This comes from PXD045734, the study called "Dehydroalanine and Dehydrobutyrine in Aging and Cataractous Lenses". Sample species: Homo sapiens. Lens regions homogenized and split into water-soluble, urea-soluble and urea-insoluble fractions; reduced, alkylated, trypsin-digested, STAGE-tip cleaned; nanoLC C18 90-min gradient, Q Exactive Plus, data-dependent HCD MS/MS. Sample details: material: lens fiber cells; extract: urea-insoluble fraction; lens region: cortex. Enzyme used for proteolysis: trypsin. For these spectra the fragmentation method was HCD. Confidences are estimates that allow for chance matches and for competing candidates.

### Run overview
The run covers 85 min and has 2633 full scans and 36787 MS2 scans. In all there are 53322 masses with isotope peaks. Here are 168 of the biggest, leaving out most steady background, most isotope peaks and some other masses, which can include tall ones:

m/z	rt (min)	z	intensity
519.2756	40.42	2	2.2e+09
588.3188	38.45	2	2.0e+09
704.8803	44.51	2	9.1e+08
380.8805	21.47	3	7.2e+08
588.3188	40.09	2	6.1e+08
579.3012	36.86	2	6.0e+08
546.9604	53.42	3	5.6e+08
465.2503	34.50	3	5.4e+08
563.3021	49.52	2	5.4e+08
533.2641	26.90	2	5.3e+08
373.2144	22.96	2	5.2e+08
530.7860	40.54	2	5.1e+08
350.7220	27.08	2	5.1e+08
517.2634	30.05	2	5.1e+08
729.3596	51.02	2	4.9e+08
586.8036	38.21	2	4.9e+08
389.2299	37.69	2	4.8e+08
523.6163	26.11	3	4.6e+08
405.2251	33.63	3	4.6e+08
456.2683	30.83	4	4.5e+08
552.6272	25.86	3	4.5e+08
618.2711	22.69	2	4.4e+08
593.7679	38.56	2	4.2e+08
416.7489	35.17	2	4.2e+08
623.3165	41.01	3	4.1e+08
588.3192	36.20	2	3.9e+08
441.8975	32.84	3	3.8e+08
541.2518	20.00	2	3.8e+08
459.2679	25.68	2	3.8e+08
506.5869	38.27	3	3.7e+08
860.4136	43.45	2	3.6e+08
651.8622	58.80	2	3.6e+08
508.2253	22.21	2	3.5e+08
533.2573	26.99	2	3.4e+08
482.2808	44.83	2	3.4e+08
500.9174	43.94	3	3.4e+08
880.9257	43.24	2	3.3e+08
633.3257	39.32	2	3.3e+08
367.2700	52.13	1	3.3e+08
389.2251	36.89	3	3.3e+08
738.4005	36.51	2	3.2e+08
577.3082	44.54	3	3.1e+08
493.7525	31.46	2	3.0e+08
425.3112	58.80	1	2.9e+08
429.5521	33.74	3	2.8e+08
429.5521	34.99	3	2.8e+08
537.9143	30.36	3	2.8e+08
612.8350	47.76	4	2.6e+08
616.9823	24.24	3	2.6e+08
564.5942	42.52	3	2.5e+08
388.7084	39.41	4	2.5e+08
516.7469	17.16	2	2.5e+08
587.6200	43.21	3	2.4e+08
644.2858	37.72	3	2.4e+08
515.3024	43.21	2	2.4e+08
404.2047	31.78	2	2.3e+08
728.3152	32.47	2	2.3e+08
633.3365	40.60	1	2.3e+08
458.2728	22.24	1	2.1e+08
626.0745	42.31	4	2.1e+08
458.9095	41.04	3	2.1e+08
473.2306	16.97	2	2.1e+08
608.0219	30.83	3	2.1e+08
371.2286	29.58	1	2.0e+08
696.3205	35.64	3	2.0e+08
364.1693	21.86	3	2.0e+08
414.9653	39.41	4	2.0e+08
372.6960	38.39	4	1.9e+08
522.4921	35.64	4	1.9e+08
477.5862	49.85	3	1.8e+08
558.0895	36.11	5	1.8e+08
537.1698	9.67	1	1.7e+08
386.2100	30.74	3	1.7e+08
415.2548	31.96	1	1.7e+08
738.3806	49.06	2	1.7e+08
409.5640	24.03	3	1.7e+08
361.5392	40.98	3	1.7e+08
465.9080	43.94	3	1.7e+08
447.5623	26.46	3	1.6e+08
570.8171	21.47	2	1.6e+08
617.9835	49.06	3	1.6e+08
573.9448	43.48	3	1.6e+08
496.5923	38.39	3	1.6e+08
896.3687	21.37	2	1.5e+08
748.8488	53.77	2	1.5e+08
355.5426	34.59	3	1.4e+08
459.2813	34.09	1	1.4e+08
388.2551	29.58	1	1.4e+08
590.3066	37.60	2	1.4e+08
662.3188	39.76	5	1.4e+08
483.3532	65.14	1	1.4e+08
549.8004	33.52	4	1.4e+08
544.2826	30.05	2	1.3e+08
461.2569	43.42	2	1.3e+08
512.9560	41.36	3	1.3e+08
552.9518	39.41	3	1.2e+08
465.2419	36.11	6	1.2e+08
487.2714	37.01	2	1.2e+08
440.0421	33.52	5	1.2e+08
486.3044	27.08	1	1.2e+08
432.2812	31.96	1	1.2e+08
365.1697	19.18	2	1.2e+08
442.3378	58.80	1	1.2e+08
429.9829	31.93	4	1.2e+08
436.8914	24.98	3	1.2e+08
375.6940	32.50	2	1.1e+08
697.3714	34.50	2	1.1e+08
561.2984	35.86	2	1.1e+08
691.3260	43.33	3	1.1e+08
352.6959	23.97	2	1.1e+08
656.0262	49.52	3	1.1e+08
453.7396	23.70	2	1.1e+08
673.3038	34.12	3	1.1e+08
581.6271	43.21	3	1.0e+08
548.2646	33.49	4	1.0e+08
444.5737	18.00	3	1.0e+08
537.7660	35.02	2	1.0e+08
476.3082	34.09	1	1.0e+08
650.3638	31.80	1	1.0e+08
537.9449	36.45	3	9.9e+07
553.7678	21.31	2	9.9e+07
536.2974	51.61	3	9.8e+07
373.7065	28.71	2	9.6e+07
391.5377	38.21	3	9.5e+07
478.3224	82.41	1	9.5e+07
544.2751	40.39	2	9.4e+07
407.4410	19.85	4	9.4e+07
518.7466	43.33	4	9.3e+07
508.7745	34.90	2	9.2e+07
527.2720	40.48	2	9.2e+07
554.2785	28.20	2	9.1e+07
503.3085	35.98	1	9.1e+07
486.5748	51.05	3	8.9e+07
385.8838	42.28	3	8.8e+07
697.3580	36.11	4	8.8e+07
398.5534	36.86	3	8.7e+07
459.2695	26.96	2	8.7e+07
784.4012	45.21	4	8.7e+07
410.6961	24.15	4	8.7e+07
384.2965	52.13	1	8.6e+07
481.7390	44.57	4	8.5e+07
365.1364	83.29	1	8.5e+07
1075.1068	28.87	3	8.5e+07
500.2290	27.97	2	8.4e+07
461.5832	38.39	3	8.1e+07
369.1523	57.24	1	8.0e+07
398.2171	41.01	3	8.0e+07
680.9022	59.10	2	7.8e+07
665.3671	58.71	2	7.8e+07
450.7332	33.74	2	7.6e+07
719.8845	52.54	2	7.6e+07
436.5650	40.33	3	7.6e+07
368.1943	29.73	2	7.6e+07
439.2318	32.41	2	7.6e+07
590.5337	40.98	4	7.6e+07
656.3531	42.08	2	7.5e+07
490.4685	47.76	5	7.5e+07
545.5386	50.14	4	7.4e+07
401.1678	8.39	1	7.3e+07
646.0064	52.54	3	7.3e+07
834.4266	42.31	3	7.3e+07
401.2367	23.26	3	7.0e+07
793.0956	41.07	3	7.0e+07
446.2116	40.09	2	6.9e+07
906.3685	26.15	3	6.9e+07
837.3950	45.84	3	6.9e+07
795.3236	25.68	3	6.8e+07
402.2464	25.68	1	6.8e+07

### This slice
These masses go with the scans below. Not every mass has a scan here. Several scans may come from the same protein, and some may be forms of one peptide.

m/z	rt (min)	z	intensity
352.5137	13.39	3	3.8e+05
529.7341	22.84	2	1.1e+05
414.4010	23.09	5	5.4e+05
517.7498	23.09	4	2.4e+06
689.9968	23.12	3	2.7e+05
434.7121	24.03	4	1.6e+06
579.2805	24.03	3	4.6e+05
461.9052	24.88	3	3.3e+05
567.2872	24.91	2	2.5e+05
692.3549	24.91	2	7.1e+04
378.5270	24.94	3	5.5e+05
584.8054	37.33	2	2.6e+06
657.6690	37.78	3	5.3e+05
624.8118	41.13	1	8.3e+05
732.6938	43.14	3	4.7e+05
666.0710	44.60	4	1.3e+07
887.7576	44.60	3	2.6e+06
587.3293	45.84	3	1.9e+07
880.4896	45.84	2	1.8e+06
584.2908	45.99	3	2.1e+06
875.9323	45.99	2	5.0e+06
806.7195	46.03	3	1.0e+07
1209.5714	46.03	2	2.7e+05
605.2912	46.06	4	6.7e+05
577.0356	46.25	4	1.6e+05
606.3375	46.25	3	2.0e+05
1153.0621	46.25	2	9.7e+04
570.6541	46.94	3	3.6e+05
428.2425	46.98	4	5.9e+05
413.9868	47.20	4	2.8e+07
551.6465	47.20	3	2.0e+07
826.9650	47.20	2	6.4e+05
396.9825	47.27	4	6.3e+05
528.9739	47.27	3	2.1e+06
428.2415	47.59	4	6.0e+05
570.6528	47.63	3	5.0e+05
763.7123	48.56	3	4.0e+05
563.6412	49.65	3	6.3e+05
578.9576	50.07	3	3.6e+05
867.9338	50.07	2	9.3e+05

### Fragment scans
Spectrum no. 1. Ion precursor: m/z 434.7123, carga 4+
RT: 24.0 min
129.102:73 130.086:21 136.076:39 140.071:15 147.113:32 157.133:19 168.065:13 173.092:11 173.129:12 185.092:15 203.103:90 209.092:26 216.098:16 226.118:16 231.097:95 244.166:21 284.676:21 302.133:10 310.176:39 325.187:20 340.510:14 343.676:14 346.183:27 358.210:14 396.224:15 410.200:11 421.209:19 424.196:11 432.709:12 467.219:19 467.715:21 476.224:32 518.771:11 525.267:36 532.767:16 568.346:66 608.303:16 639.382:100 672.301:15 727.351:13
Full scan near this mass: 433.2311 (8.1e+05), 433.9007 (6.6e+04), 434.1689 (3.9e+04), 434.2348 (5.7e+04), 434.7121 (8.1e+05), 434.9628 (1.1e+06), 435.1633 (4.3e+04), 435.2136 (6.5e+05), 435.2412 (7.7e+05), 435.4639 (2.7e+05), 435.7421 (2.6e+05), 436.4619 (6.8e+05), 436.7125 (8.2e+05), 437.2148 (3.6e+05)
Top candidate: NKAEFHHSIM[Oxidation]SQYK, 99%
Protein: Desmoglein-1 (DSG1, Q02413), a common contaminant
Marked peaks: 147.113 = y1 | 310.176 = y2 | 525.267 = y4 | 672.301 = y5 | 727.351 = b6 | 432.709 = b7++ | 476.224 = b8++ | 532.767 = b9++ | 129.102 = y1-H2O | 130.086 = y1-NH3 | 421.209 = y3-NH3 | 608.303 = y5-CH4SO | 226.118 = b2-NH3 | 424.196 = b7-NH3++ | 467.219 = b8-H2O++ | 467.715 = b8-NH3++ | 136.076 = Imm-Y

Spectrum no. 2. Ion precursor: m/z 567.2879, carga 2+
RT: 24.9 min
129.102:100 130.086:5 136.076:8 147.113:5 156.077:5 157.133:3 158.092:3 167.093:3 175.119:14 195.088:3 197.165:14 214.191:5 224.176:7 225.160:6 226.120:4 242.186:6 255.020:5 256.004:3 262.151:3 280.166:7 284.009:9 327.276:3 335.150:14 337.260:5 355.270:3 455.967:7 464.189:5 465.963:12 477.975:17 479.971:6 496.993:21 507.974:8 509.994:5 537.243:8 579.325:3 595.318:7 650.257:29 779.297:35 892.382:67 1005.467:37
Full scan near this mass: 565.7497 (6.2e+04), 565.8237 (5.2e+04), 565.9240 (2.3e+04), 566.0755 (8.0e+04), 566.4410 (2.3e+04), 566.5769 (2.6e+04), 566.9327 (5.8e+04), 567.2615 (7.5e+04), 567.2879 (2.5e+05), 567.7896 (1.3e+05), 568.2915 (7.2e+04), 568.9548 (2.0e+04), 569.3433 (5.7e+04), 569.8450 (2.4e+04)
Top candidate: KLLEGEEC[Carbamidomethyl]R, 99%
Protein: Keratin, type II cytoskeletal 5 (KRT5, P13647) (or a close relative), a common contaminant
Marked peaks: 175.119 = y1 | 335.150 = y2 | 464.189 = y3 | 650.257 = y5 | 779.297 = y6 | 892.382 = y7 | 1005.467 = y8 | 242.186 = b2 | 355.270 = b3 | 158.092 = y1-NH3 | 224.176 = b2-H2O | 225.160 = b2-NH3 | 337.260 = b3-H2O | 214.191 = a2 | 327.276 = a3

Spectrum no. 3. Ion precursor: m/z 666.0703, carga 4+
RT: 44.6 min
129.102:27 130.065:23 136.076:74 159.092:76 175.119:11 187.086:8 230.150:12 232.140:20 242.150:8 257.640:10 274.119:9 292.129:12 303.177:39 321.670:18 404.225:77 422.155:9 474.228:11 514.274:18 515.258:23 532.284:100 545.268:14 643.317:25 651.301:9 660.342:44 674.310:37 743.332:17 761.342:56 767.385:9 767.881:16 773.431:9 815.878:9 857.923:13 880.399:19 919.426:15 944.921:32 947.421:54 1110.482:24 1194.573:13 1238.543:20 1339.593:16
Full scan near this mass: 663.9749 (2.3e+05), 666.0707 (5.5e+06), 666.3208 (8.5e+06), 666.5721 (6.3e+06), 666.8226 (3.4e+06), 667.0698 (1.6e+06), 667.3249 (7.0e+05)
Top candidate: SRTEAESWYQTKYEELQQTAGR, 99%
Protein: Keratin, type II cytoskeletal 5 (KRT5, P13647) (or a close relative), a common contaminant
Marked peaks: 175.119 = y1 | 232.140 = y2 | 303.177 = y3 | 404.225 = y4 | 532.284 = y5 | 660.342 = y6 | 773.431 = y7 | 1194.573 = y10 | 857.923 = y14++ | 474.228 = b4 | 545.268 = b5 | 674.310 = b6 | 761.342 = b7 | 947.421 = b8 | 1110.482 = b9 | 1238.543 = b10 | 1339.593 = b11 | 815.878 = b13++ | 880.399 = b14++ | 944.921 = b15++ | 514.274 = y5-H2O | 515.258 = y5-NH3 | 257.640 = y5-H2O++ | 643.317 = y6-NH3 | 321.670 = y6-H2O++ | 767.385 = y13-H2O++ | 767.881 = y13-NH3++ | 743.332 = b7-H2O | 919.426 = a8 | 230.150 = int. TK | 242.150 = int. LQ | 274.119 = int. SW | 292.129 = int. YQ | 422.155 = int. YEE | 136.076 = Imm-Y | 159.092 = Imm-W

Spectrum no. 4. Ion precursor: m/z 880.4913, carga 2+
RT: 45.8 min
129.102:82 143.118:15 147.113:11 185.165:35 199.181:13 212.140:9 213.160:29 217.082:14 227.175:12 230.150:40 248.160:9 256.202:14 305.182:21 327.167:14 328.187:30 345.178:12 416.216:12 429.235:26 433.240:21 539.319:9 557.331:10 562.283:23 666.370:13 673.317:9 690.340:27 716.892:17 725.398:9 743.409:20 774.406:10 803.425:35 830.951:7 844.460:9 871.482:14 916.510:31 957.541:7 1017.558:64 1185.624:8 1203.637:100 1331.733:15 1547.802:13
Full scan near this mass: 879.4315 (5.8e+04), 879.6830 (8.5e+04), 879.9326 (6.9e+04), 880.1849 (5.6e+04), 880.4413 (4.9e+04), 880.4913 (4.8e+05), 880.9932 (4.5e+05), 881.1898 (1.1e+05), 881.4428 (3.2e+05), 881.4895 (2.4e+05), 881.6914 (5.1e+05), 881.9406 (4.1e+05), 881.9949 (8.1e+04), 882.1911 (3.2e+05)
Top candidate: VLDTKWTLLQEQGTK, 99%
Protein: Keratin, type II cytoskeletal 5 (KRT5, P13647) (or a close relative), a common contaminant
Marked peaks: 147.113 = y1 | 248.160 = y2 | 305.182 = y3 | 433.240 = y4 | 562.283 = y5 | 690.340 = y6 | 803.425 = y7 | 916.510 = y8 | 1017.558 = y9 | 1203.637 = y10 | 1331.733 = y11 | 666.370 = y11++ | 716.892 = y12++ | 1547.802 = y13 | 774.406 = y13++ | 830.951 = y14++ | 213.160 = b2 | 328.187 = b3 | 429.235 = b4 | 557.331 = b5 | 743.409 = b6 | 844.460 = b7 | 957.541 = b8 | 129.102 = y1-H2O | 230.150 = y2-H2O | 416.216 = y4-NH3 | 673.317 = y6-NH3 | 1185.624 = y10-H2O | 539.319 = b5-H2O | 725.398 = b6-H2O | 185.165 = a2 | 871.482 = precursor-H2O++ | 199.181 = int. LL-CO | 217.082 = int. DT | 227.175 = int. LL | 327.167 = int. DTK-H2O | 345.178 = int. DTK

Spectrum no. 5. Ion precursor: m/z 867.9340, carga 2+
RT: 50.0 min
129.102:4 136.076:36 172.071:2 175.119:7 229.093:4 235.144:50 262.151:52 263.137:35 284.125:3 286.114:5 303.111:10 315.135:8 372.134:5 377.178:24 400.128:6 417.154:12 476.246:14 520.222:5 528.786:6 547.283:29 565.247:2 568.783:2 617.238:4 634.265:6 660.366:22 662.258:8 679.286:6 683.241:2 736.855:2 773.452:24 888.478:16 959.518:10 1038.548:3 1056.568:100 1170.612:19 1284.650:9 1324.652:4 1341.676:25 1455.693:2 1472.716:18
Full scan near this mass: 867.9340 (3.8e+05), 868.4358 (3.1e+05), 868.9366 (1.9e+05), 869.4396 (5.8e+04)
Top candidate: YVMGNNPADLLAVDSR, 99%
Protein: Desmoglein-1 (DSG1, Q02413), a common contaminant
Marked peaks: 175.119 = y1 | 262.151 = y2 | 377.178 = y3 | 476.246 = y4 | 547.283 = y5 | 660.366 = y6 | 773.452 = y7 | 888.478 = y8 | 959.518 = y9 | 1056.568 = y10 | 528.786 = y10++ | 1170.612 = y11 | 1284.650 = y12 | 1341.676 = y13 | 1472.716 = y14 | 736.855 = y14++ | 263.137 = b2 | 565.247 = b5 | 679.286 = b6 | 1038.548 = y10-H2O | 1324.652 = y13-NH3 | 662.258 = b6-NH3 | 1455.693 = b14-H2O | 235.144 = a2 | 172.071 = int. GN | 229.093 = int. NN | 284.125 = int. PAD | 286.114 = int. GNN | 303.111 = int. MGN | 417.154 = int. MGNN | 136.076 = Imm-Y

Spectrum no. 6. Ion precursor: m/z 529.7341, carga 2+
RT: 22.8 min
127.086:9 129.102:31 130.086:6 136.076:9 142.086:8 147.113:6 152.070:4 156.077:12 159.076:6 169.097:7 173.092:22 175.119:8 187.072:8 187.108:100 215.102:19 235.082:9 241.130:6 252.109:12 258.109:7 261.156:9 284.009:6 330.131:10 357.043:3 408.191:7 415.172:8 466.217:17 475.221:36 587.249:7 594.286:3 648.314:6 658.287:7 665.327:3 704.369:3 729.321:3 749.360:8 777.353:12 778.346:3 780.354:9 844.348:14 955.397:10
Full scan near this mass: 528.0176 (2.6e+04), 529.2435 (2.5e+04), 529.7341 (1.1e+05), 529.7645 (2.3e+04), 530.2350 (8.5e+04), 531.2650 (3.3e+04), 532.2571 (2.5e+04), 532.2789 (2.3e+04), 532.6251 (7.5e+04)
Top candidate: DVDAAYM[Dioxidation]NK, 90%
Protein: Keratin, type II cytoskeletal 5 (KRT5, P13647) (or a close relative), a common contaminant
Marked peaks: 147.113 = y1 | 261.156 = y2 | 587.249 = y4 | 658.287 = y5 | 729.321 = y6 | 844.348 = y7 | 215.102 = b2 | 330.131 = b3 | 129.102 = y1-H2O | 130.086 = y1-NH3 | 187.108 = a2 | 258.109 = int. DAA | 136.076 = Imm-Y

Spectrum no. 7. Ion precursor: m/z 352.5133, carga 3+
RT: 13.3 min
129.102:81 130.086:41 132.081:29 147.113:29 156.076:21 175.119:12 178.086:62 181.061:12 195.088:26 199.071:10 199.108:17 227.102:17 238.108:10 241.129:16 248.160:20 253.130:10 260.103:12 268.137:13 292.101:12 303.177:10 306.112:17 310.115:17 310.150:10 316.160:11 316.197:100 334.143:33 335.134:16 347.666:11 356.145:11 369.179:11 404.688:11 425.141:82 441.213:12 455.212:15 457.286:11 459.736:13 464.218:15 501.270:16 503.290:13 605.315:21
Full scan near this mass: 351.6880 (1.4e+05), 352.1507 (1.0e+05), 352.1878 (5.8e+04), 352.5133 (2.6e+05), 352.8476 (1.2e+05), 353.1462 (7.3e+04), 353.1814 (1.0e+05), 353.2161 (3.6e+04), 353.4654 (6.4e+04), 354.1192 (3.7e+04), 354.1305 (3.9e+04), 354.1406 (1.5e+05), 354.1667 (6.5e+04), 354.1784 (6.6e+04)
Top candidate: HGDDLRNTK, 99%
Protein: Keratin, type II cytoskeletal 5 (KRT5, P13647) (or a close relative), a common contaminant
Marked peaks: 147.113 = y1 | 248.160 = y2 | 316.197 = y5++ | 459.736 = y8++ | 195.088 = b2 | 310.115 = b3 | 425.141 = b4 | 347.666 = b6++ | 404.688 = b7++ | 455.212 = b8++ | 129.102 = y1-H2O | 130.086 = y1-NH3 | 292.101 = b3-H2O

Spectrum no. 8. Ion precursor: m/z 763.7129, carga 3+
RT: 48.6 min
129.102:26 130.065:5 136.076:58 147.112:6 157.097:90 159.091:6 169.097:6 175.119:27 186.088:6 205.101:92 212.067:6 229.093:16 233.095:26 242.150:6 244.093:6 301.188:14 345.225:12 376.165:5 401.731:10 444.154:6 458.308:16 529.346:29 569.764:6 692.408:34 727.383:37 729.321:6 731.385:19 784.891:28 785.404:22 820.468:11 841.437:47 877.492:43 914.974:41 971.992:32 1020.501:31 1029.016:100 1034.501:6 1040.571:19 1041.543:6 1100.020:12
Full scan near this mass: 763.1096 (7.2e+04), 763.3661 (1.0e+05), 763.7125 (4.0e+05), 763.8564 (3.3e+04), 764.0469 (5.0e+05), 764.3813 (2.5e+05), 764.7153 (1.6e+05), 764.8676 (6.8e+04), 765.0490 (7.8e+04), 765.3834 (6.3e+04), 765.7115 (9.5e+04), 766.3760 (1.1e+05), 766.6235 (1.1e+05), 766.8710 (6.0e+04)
Top candidate: TMNNFLDREQYGQYALAVR, 99%
Protein: Desmoglein-1 (DSG1, Q02413), a common contaminant
Marked peaks: 175.119 = y1 | 345.225 = y3 | 458.308 = y4 | 529.346 = y5 | 692.408 = y6 | 820.468 = y7 | 877.492 = y8 | 727.383 = y12++ | 784.891 = y13++ | 841.437 = y14++ | 914.974 = y15++ | 971.992 = y16++ | 1029.016 = y17++ | 233.095 = b2 | 1020.501 = y17-NH3++ | 444.154 = b4-NH3 | 205.101 = a2 | 186.088 = int. GQ | 229.093 = int. NN | 376.165 = int. NNF | 136.076 = Imm-Y

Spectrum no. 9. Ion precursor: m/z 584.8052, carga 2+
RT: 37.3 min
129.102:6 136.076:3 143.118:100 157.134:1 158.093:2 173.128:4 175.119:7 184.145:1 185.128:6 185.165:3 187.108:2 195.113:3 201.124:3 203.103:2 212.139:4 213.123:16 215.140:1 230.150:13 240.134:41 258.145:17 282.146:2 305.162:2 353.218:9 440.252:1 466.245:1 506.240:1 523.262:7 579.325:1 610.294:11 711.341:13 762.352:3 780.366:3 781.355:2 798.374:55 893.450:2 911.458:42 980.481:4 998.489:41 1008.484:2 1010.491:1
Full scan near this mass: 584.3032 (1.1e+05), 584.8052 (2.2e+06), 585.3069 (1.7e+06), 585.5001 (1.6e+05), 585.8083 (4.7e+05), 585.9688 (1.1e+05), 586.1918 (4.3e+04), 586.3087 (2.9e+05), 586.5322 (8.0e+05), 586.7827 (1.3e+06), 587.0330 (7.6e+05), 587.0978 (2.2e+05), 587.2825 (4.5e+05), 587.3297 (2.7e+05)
Top candidate: [Carbamidomethyl]-ISISTSGGSFR, 85%
Protein: Keratin, type II cytoskeletal 5 (KRT5, P13647) (or a close relative), a common contaminant
Marked peaks: 175.119 = y1 | 466.245 = y4 | 523.262 = y5 | 610.294 = y6 | 711.341 = y7 | 798.374 = y8 | 911.458 = y9 | 998.489 = y10 | 258.145 = b2 | 158.093 = y1-NH3 | 305.162 = y2-NH3 | 506.240 = y5-NH3 | 780.366 = y8-H2O | 781.355 = y8-NH3 | 893.450 = y9-H2O | 980.481 = y10-H2O | 240.134 = b2-H2O | 353.218 = b3-H2O | 440.252 = b4-H2O | 143.118 = a1 | 230.150 = a2 | 173.128 = int. SI-CO | 201.124 = int. SI

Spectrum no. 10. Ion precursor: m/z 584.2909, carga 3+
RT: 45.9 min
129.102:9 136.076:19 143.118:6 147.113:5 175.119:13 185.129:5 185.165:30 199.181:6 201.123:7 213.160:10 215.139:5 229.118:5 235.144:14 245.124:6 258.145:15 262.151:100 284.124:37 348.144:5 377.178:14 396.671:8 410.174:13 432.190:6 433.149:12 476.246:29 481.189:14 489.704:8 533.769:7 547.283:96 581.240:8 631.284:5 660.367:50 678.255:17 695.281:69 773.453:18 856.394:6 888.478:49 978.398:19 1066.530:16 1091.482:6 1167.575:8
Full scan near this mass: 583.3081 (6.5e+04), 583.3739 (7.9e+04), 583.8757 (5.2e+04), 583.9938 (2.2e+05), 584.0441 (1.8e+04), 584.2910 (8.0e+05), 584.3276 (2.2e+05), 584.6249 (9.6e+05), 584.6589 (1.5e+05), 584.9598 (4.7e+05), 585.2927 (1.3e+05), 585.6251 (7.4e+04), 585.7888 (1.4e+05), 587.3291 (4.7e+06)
Relative to scan 5, this peptide measures about 16.00 Da heavier. The peaks in common include that scan's y1, y2, y3, y4, y5, y6, y7 and y8. Shifted by that mass: scan 5's b5 to 581.240, b6 to 695.281.
Top candidate: YVM[Oxidation]GNNPADLLAVDSR, 99%
Protein: Desmoglein-1 (DSG1, Q02413), a common contaminant
Marked peaks: 175.119 = y1 | 262.151 = y2 | 377.178 = y3 | 476.246 = y4 | 547.283 = y5 | 660.367 = y6 | 773.453 = y7 | 888.478 = y8 | 410.174 = b3 | 581.240 = b5 | 695.281 = b6 | 978.398 = b9 | 1091.482 = b10 | 631.284 = b6-CH4SO | 678.255 = b6-NH3 | 235.144 = a2 | 185.129 = int. LA | 201.123 = int. DL-CO | 229.118 = int. DL | 284.124 = int. PAD | 433.149 = int. M[Oxidation]GNN | 136.076 = Imm-Y

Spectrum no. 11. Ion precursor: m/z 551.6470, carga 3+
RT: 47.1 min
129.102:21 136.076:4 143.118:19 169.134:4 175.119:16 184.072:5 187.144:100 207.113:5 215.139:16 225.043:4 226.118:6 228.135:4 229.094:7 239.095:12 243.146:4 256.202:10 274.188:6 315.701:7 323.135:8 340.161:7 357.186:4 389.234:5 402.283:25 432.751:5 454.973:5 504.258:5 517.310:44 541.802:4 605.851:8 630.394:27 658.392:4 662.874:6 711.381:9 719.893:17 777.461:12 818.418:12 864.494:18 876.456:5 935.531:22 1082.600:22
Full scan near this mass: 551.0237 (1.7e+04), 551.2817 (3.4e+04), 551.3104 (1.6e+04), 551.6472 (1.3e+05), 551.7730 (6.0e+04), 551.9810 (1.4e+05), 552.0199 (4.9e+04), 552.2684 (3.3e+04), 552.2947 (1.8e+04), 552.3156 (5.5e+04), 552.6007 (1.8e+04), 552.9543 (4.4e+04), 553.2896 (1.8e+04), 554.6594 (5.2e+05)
Top candidate: TLNNKFASFIDKVR, 99%
Protein: Keratin, type II cytoskeletal 5 (KRT5, P13647) (or a close relative), a common contaminant
Marked peaks: 175.119 = y1 | 274.188 = y2 | 402.283 = y3 | 517.310 = y4 | 630.394 = y5 | 315.701 = y5++ | 777.461 = y6 | 389.234 = y6++ | 864.494 = y7 | 432.751 = y7++ | 935.531 = y8 | 1082.600 = y9 | 541.802 = y9++ | 605.851 = y10++ | 662.874 = y11++ | 719.893 = y12++ | 215.139 = b2 | 876.456 = b8 | 711.381 = y12-NH3++ | 187.144 = a2 | 228.135 = int. LN | 229.094 = int. NN | 243.146 = int. NK | 357.186 = int. NNK | 504.258 = int. NNKF

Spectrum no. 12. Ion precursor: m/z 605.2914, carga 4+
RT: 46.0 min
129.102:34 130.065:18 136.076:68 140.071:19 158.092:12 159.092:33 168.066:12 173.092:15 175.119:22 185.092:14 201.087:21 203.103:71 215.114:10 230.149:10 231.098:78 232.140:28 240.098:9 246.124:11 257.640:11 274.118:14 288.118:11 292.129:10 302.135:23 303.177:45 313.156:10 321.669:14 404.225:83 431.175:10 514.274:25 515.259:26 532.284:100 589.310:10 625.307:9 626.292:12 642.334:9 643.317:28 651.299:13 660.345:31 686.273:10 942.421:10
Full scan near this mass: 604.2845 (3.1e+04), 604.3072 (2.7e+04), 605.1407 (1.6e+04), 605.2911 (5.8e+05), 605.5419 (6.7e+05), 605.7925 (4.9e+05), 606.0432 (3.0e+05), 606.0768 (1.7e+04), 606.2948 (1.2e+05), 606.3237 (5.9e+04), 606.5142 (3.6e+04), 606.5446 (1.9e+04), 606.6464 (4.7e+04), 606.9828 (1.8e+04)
Relative to scan 3, the neutral mass is about 243.12 Da lighter. Shared peaks include scan 3's y1, y2, y3, y4, y5 and y6.
Top candidate: TEAESWYQTKYEELQQTAGR, 90%
Protein: Keratin, type II cytoskeletal 5 (KRT5, P13647) (or a close relative), a common contaminant
Marked peaks: 175.119 = y1 | 232.140 = y2 | 303.177 = y3 | 404.225 = y4 | 532.284 = y5 | 660.345 = y6 | 231.098 = b2 | 302.135 = b3 | 431.175 = b4 | 158.092 = y1-NH3 | 215.114 = y2-NH3 | 514.274 = y5-H2O | 515.259 = y5-NH3 | 257.640 = y5-H2O++ | 642.334 = y6-H2O | 643.317 = y6-NH3 | 321.669 = y6-H2O++ | 686.273 = b6-H2O | 203.103 = a2 | 173.092 = int. TA | 201.087 = int. EA | 230.149 = int. TK | 246.124 = int. SW-CO | 274.118 = int. SW | 288.118 = int. AES | 292.129 = int. YQ | 136.076 = Imm-Y | 159.092 = Imm-W

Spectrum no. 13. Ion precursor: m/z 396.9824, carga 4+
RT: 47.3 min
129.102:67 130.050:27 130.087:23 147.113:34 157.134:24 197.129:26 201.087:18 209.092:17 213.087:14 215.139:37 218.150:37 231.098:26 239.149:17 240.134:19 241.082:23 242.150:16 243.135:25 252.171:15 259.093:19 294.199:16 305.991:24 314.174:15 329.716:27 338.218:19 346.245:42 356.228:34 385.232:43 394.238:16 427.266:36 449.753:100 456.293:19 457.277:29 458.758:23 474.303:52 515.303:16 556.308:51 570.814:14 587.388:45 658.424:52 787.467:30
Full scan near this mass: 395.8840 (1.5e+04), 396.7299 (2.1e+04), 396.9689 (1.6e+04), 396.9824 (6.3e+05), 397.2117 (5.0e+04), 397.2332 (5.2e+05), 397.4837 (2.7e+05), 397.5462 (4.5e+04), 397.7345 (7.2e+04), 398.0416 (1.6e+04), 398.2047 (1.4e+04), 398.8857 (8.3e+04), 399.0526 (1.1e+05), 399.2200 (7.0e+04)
Top candidate: NKLAELEEALQKAK, 99%
Protein: Keratin, type II cytoskeletal 5 (KRT5, P13647) (or a close relative), a common contaminant
Marked peaks: 147.113 = y1 | 218.150 = y2 | 346.245 = y3 | 474.303 = y4 | 587.388 = y5 | 294.199 = y5++ | 658.424 = y6 | 329.716 = y6++ | 787.467 = y7 | 394.238 = y7++ | 458.758 = y8++ | 515.303 = y9++ | 356.228 = b3 | 427.266 = b4 | 556.308 = b5 | 129.102 = y1-H2O | 130.087 = y1-NH3 | 456.293 = y4-H2O | 457.277 = y4-NH3 | 385.232 = y7-H2O++ | 449.753 = y8-H2O++ | 570.814 = y10-H2O++ | 338.218 = b3-H2O | 201.087 = int. AE | 215.139 = int. EL-CO | 231.098 = int. EE-CO | 241.082 = int. EE-H2O | 242.150 = int. LQ | 243.135 = int. EL | 259.093 = int. EE

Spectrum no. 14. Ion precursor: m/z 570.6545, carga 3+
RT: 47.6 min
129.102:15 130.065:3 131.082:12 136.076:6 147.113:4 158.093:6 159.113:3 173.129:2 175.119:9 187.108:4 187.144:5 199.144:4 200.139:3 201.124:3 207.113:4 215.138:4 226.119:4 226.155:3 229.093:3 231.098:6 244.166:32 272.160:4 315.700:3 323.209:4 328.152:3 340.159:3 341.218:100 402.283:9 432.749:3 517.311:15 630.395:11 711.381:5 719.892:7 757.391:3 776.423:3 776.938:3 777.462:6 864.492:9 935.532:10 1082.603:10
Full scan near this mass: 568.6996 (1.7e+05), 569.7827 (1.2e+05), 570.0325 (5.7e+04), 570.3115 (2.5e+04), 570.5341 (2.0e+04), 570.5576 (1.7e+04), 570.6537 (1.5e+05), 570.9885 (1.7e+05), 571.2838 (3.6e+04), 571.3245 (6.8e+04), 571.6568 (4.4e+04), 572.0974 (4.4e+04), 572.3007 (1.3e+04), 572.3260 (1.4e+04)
Against scan 11, the neutral mass is about 57.02 Da heavier. Recurring here: scan 11's y5, y5++, y6, y7, y7++, y8, y9 and y12++. Moved by the same mass: scan 11's b2 to 272.160.
Top candidate: [Carbamidomethyl]-TLNNKFASFIDKVR, 70%
Protein: Keratin, type II cytoskeletal 5 (KRT5, P13647) (or a close relative), a common contaminant, if the peptide is right
Marked peaks: 175.119 = y1 | 402.283 = y3 | 517.311 = y4 | 630.395 = y5 | 315.700 = y5++ | 777.462 = y6 | 864.492 = y7 | 432.749 = y7++ | 935.532 = y8 | 1082.603 = y9 | 719.892 = y12++ | 272.160 = b2 | 158.093 = y1-NH3 | 711.381 = y12-NH3++ | 757.391 = b6-H2O | 131.082 = a1 | 244.166 = a2 | 229.093 = int. NN

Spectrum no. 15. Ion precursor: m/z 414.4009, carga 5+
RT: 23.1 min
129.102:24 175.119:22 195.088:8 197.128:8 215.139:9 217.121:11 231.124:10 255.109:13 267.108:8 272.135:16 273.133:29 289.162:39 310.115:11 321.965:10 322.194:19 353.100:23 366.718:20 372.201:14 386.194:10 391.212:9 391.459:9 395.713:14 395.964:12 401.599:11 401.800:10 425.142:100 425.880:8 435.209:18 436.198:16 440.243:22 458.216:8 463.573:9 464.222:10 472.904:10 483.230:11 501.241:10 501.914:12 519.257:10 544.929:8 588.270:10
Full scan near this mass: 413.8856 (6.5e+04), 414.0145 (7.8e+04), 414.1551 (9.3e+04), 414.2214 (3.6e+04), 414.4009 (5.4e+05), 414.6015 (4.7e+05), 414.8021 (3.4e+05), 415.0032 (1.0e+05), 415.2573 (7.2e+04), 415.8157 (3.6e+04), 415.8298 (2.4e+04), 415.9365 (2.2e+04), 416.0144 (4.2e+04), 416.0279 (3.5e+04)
Against scan 7, the neutral mass is about 1012.45 Da heavier. Shared peaks include that scan's b2, b3 and b4.
Top candidate: HGDDLRNTKHEISEM[Oxidation]NR, 99%
Protein: Keratin, type II cytoskeletal 5 (KRT5, P13647) (or a close relative), a common contaminant
Marked peaks: 175.119 = y1 | 289.162 = y2 | 436.198 = y3 | 195.088 = b2 | 310.115 = b3 | 425.142 = b4 | 519.257 = b9++ | 435.209 = b11+++ | 472.904 = b12+++ | 501.914 = b13+++ | 544.929 = b14+++ | 272.135 = y2-NH3 | 372.201 = y3-CH4SO | 501.241 = y4-CH4SO | 588.270 = y5-CH4SO | 401.599 = precursor-CH4SO^5 | 267.108 = int. HE | 401.800 = precursor-CH4SO^5 M+1

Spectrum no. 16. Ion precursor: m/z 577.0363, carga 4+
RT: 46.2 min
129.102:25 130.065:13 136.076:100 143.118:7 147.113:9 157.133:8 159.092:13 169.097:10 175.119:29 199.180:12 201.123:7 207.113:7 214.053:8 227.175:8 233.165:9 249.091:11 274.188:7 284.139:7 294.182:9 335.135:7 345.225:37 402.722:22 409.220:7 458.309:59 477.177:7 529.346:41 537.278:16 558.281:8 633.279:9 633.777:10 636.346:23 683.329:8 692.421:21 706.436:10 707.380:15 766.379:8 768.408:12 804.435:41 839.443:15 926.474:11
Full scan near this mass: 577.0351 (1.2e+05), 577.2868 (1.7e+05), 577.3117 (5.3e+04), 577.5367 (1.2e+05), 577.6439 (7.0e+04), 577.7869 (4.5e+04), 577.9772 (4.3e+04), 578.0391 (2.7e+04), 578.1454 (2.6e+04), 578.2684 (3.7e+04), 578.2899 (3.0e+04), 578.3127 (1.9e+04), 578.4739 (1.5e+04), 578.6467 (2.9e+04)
Relative to scan 8, the neutral mass is about 16.00 Da heavier. The peaks in common include that scan's y1, y3, y4 and y5. Shifted by that mass: scan 8's b2 to 249.091.
Top candidate: TM[Oxidation]NNFLDREQYGQYALAVR, 99%
Protein: Desmoglein-1 (DSG1, Q02413), a common contaminant
Marked peaks: 175.119 = y1 | 274.188 = y2 | 345.225 = y3 | 458.309 = y4 | 529.346 = y5 | 249.091 = b2 | 477.177 = b4 | 633.279 = b10++ | 335.135 = a3 | 136.076 = Imm-Y | 633.777 = b10++ M+1
Likely interfering peptide: KPIDWGAASPAVQSFR, 3+, precursor 577.31. Ions: 409.220 = y3 | 537.278 = y4 | 636.346 = y5 | 707.380 = y6 | 768.408 = b7 | 804.435 = y7 | 839.443 = b8 | 926.474 = b9

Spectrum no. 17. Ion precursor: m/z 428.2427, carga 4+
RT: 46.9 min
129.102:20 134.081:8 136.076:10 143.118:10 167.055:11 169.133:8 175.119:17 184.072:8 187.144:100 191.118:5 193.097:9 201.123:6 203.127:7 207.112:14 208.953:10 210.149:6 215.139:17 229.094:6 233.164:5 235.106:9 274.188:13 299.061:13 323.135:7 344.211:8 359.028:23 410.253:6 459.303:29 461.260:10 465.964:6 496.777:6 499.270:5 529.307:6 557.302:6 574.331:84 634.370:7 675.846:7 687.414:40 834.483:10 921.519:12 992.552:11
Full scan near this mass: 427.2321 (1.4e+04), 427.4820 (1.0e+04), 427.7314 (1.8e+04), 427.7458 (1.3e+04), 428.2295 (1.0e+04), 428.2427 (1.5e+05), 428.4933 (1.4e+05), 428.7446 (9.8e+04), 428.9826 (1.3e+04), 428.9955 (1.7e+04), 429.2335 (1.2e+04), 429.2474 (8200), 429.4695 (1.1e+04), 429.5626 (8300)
Relative to scan 11, the neutral mass is about 57.02 Da heavier. The peaks in common include that scan's b2, y1 and y2. Moved by the same mass, divided by the ion's charge: that scan's y3 to 459.303, y4 to 574.331, y5 to 687.414, y5++ to 344.211, y6 to 834.483.
Top candidate: TLNNKFASFIDK[Carbamidomethyl]VR, 90%
Protein: Keratin, type II cytoskeletal 5 (KRT5, P13647) (or a close relative), a common contaminant
Marked peaks: 175.119 = y1 | 274.188 = y2 | 459.303 = y3 | 574.331 = y4 | 687.414 = y5 | 344.211 = y5++ | 834.483 = y6 | 921.519 = y7 | 461.260 = y7++ | 992.552 = y8 | 496.777 = y8++ | 499.270 = y12+++ | 215.139 = b2 | 557.302 = y4-NH3 | 187.144 = a2 | 207.112 = int. SF-CO | 229.094 = int. NN | 235.106 = int. SF

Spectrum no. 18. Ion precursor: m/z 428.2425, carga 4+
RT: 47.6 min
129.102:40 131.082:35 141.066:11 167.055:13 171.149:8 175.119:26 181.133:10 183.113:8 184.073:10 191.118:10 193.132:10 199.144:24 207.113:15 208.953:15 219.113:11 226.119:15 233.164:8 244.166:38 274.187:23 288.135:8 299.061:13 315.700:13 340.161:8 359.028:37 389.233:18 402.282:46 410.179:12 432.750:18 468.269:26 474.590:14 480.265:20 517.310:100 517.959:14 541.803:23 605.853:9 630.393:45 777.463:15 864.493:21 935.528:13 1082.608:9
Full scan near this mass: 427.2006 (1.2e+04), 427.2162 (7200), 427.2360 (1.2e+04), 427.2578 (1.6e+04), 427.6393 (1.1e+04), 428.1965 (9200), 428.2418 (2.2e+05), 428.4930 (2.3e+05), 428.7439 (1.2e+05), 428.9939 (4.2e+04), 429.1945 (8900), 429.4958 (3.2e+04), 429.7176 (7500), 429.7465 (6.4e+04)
Against scan 11, this peptide measures about 57.02 Da heavier. The peaks in common include scan 11's y6, y6++, y7, y7++, y8, y9, y9++ and y10++.
Top candidate: [Carbamidomethyl]-TLNNKFASFIDKVR, 85%
Protein: Keratin, type II cytoskeletal 5 (KRT5, P13647) (or a close relative), a common contaminant
Marked peaks: 175.119 = y1 | 274.187 = y2 | 402.282 = y3 | 517.310 = y4 | 630.393 = y5 | 315.700 = y5++ | 777.463 = y6 | 389.233 = y6++ | 864.493 = y7 | 432.750 = y7++ | 935.528 = y8 | 468.269 = y8++ | 1082.608 = y9 | 541.803 = y9++ | 605.853 = y10++ | 480.265 = y12+++ | 517.959 = y13+++ | 193.132 = y3-NH3++ | 131.082 = a1 | 244.166 = a2 | 191.118 = int. FA-CO | 219.113 = int. FA

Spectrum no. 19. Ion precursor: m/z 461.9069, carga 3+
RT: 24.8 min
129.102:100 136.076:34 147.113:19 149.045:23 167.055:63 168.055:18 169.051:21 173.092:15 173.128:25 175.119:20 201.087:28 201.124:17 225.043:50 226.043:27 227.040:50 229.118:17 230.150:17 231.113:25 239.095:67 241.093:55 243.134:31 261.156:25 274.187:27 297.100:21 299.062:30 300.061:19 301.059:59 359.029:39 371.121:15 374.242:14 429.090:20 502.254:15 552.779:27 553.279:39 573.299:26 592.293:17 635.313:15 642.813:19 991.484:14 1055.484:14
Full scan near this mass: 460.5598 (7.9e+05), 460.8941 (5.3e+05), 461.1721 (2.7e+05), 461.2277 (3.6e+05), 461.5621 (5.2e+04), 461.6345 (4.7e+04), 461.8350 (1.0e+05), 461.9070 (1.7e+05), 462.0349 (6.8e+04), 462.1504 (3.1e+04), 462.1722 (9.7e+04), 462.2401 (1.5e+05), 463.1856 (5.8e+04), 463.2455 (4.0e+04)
Top candidate: VTKEQYNM[Oxidation]LGGK, 99%
Protein: Desmoglein-1 (DSG1, Q02413), a common contaminant
Marked peaks: 147.113 = y1 | 261.156 = y3 | 374.242 = y4 | 635.313 = y6 | 1055.484 = y9 | 592.293 = y10++ | 642.813 = y11++ | 201.124 = b2 | 129.102 = y1-H2O | 991.484 = y9-CH4SO | 173.128 = a2 | 136.076 = Imm-Y

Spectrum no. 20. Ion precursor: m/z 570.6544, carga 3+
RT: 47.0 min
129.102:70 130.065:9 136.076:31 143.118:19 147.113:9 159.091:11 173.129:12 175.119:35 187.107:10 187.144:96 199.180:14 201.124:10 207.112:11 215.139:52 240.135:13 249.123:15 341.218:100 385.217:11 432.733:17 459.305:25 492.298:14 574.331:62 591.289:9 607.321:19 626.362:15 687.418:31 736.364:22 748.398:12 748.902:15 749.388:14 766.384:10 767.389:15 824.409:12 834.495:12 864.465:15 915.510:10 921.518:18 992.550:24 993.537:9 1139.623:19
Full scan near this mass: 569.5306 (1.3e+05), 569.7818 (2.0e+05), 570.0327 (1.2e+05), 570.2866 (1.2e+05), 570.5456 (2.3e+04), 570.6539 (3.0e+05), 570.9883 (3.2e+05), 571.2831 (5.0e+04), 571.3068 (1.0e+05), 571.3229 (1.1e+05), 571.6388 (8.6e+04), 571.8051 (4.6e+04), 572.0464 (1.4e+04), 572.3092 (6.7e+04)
The same neutral mass as scan 17, at another charge and at about the same time. The peaks in common include scan 17's b2, y1, y3, y4, y5, y7 and y8.
Top candidate: TLNNKFASFIDK[Carbamidomethyl]VR, 70%
Protein: Keratin, type II cytoskeletal 5 (KRT5, P13647) (or a close relative), a common contaminant, if the peptide is right
Marked peaks: 175.119 = y1 | 459.305 = y3 | 574.331 = y4 | 687.418 = y5 | 921.518 = y7 | 992.550 = y8 | 1139.623 = y9 | 748.398 = y12++ | 215.139 = b2 | 187.144 = a2 | 748.902 = y12++ M+1

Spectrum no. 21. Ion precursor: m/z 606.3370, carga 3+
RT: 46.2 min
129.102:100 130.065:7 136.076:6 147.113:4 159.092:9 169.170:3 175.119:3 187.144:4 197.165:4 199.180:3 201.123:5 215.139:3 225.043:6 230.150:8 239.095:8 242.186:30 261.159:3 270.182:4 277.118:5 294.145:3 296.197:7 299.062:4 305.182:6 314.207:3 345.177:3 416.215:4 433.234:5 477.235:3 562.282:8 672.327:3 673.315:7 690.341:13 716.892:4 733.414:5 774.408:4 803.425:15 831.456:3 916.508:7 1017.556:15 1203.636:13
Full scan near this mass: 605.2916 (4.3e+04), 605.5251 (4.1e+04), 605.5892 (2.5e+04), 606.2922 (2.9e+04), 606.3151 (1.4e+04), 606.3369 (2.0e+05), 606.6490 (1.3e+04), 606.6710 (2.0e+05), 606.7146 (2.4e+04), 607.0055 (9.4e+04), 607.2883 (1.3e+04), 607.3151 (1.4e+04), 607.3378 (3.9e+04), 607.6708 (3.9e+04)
Against scan 4, this peptide measures about 57.02 Da heavier. Shared peaks include scan 4's y5, y6, y7, y8, y9, y10, y12++ and y13++. Moved by the same mass: that scan's b2 to 270.182.
Top candidate: [Carbamidomethyl]-VLDTKWTLLQEQGTK, 70%
Protein: Keratin, type II cytoskeletal 5 (KRT5, P13647) (or a close relative), a common contaminant, if the peptide is right
Marked peaks: 147.113 = y1 | 305.182 = y3 | 562.282 = y5 | 690.341 = y6 | 803.425 = y7 | 916.508 = y8 | 1017.556 = y9 | 1203.636 = y10 | 716.892 = y12++ | 774.408 = y13++ | 270.182 = b2 | 230.150 = y2-H2O | 416.215 = y4-NH3 | 672.327 = y6-H2O | 673.315 = y6-NH3 | 129.102 = a1 | 242.186 = a2 | 187.144 = int. TL-CO | 215.139 = int. TL | 345.177 = int. DTK | 159.092 = Imm-W

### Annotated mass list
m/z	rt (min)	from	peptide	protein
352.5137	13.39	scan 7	HGDDLRNTK	KRT5 (or a close relative), a contaminant
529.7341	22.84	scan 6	DVDAAYM[Dioxidation]NK	KRT5 (or a close relative), a contaminant
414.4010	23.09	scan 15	HGDDLRNTKHEISEM[Oxidation]NR	KRT5 (or a close relative), a contaminant
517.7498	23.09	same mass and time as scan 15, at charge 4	HGDDLRNTKHEISEM[Oxidation]NR	KRT5 (or a close relative), a contaminant
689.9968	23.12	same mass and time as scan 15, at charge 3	HGDDLRNTKHEISEM[Oxidation]NR	KRT5 (or a close relative), a contaminant
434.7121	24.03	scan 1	NKAEFHHSIM[Oxidation]SQYK	DSG1, a contaminant
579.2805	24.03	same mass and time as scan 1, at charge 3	NKAEFHHSIM[Oxidation]SQYK	DSG1, a contaminant
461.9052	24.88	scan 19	VTKEQYNM[Oxidation]LGGK	DSG1, a contaminant
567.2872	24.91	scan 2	KLLEGEEC[Carbamidomethyl]R	KRT5 (or a close relative), a contaminant
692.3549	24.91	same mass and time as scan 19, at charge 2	VTKEQYNM[Oxidation]LGGK	DSG1, a contaminant
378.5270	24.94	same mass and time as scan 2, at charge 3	KLLEGEEC[Carbamidomethyl]R	KRT5 (or a close relative), a contaminant
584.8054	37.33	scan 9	[Carbamidomethyl]-ISISTSGGSFR	KRT5 (or a close relative), a contaminant
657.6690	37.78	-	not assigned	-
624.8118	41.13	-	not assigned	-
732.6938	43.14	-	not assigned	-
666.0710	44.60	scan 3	SRTEAESWYQTKYEELQQTAGR	KRT5 (or a close relative), a contaminant
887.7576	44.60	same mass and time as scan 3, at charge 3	SRTEAESWYQTKYEELQQTAGR	KRT5 (or a close relative), a contaminant
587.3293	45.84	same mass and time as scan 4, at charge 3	VLDTKWTLLQEQGTK	KRT5 (or a close relative), a contaminant
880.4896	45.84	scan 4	VLDTKWTLLQEQGTK	KRT5 (or a close relative), a contaminant
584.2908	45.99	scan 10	YVM[Oxidation]GNNPADLLAVDSR	DSG1, a contaminant
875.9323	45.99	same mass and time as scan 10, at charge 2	YVM[Oxidation]GNNPADLLAVDSR	DSG1, a contaminant
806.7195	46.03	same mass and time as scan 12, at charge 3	TEAESWYQTKYEELQQTAGR	KRT5 (or a close relative), a contaminant
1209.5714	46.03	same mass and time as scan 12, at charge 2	TEAESWYQTKYEELQQTAGR	KRT5 (or a close relative), a contaminant
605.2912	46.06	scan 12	TEAESWYQTKYEELQQTAGR	KRT5 (or a close relative), a contaminant
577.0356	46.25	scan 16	TM[Oxidation]NNFLDREQYGQYALAVR	DSG1, a contaminant
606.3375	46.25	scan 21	[Carbamidomethyl]-VLDTKWTLLQEQGTK (uncertain)	KRT5 (or a close relative), a contaminant, if the peptide is right
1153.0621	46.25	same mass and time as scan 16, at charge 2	TM[Oxidation]NNFLDREQYGQYALAVR	DSG1, a contaminant
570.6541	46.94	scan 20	TLNNKFASFIDK[Carbamidomethyl]VR (uncertain)	KRT5 (or a close relative), a contaminant, if the peptide is right
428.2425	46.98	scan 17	TLNNKFASFIDK[Carbamidomethyl]VR	KRT5 (or a close relative), a contaminant
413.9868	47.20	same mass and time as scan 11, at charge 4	TLNNKFASFIDKVR	KRT5 (or a close relative), a contaminant
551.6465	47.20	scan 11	TLNNKFASFIDKVR	KRT5 (or a close relative), a contaminant
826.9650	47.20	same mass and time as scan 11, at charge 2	TLNNKFASFIDKVR	KRT5 (or a close relative), a contaminant
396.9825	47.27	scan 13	NKLAELEEALQKAK	KRT5 (or a close relative), a contaminant
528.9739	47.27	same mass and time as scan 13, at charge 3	NKLAELEEALQKAK	KRT5 (or a close relative), a contaminant
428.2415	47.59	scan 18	[Carbamidomethyl]-TLNNKFASFIDKVR	KRT5 (or a close relative), a contaminant
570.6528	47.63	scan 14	[Carbamidomethyl]-TLNNKFASFIDKVR (uncertain)	KRT5 (or a close relative), a contaminant, if the peptide is right
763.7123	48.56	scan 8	TMNNFLDREQYGQYALAVR	DSG1, a contaminant
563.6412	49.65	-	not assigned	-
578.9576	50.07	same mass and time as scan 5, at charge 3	YVMGNNPADLLAVDSR	DSG1, a contaminant
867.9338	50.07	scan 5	YVMGNNPADLLAVDSR	DSG1, a contaminant

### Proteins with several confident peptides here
- Scans 1, 5, 8, 10, 16 and 19: 4 peptides of Desmoglein-1 (DSG1, Q02413), a common contaminant. These scans cover residues 220-238, 353-366, 423-438 and 448-459 of its 1049 residues.
- Scans 2, 3, 4, 6, 7, 9, 11, 12, 13, 15, 17 and 18: 10 peptides of Keratin, type II cytoskeletal 5 (KRT5, P13647), a common contaminant. These scans cover residues 74-84, 174-187, 195-209, 278-286, 353-391, 430-443 and 472-480 of its 590 residues. 5 of the peptides could also come from a close relative. Scans 14, 20 and 21 may belong here too.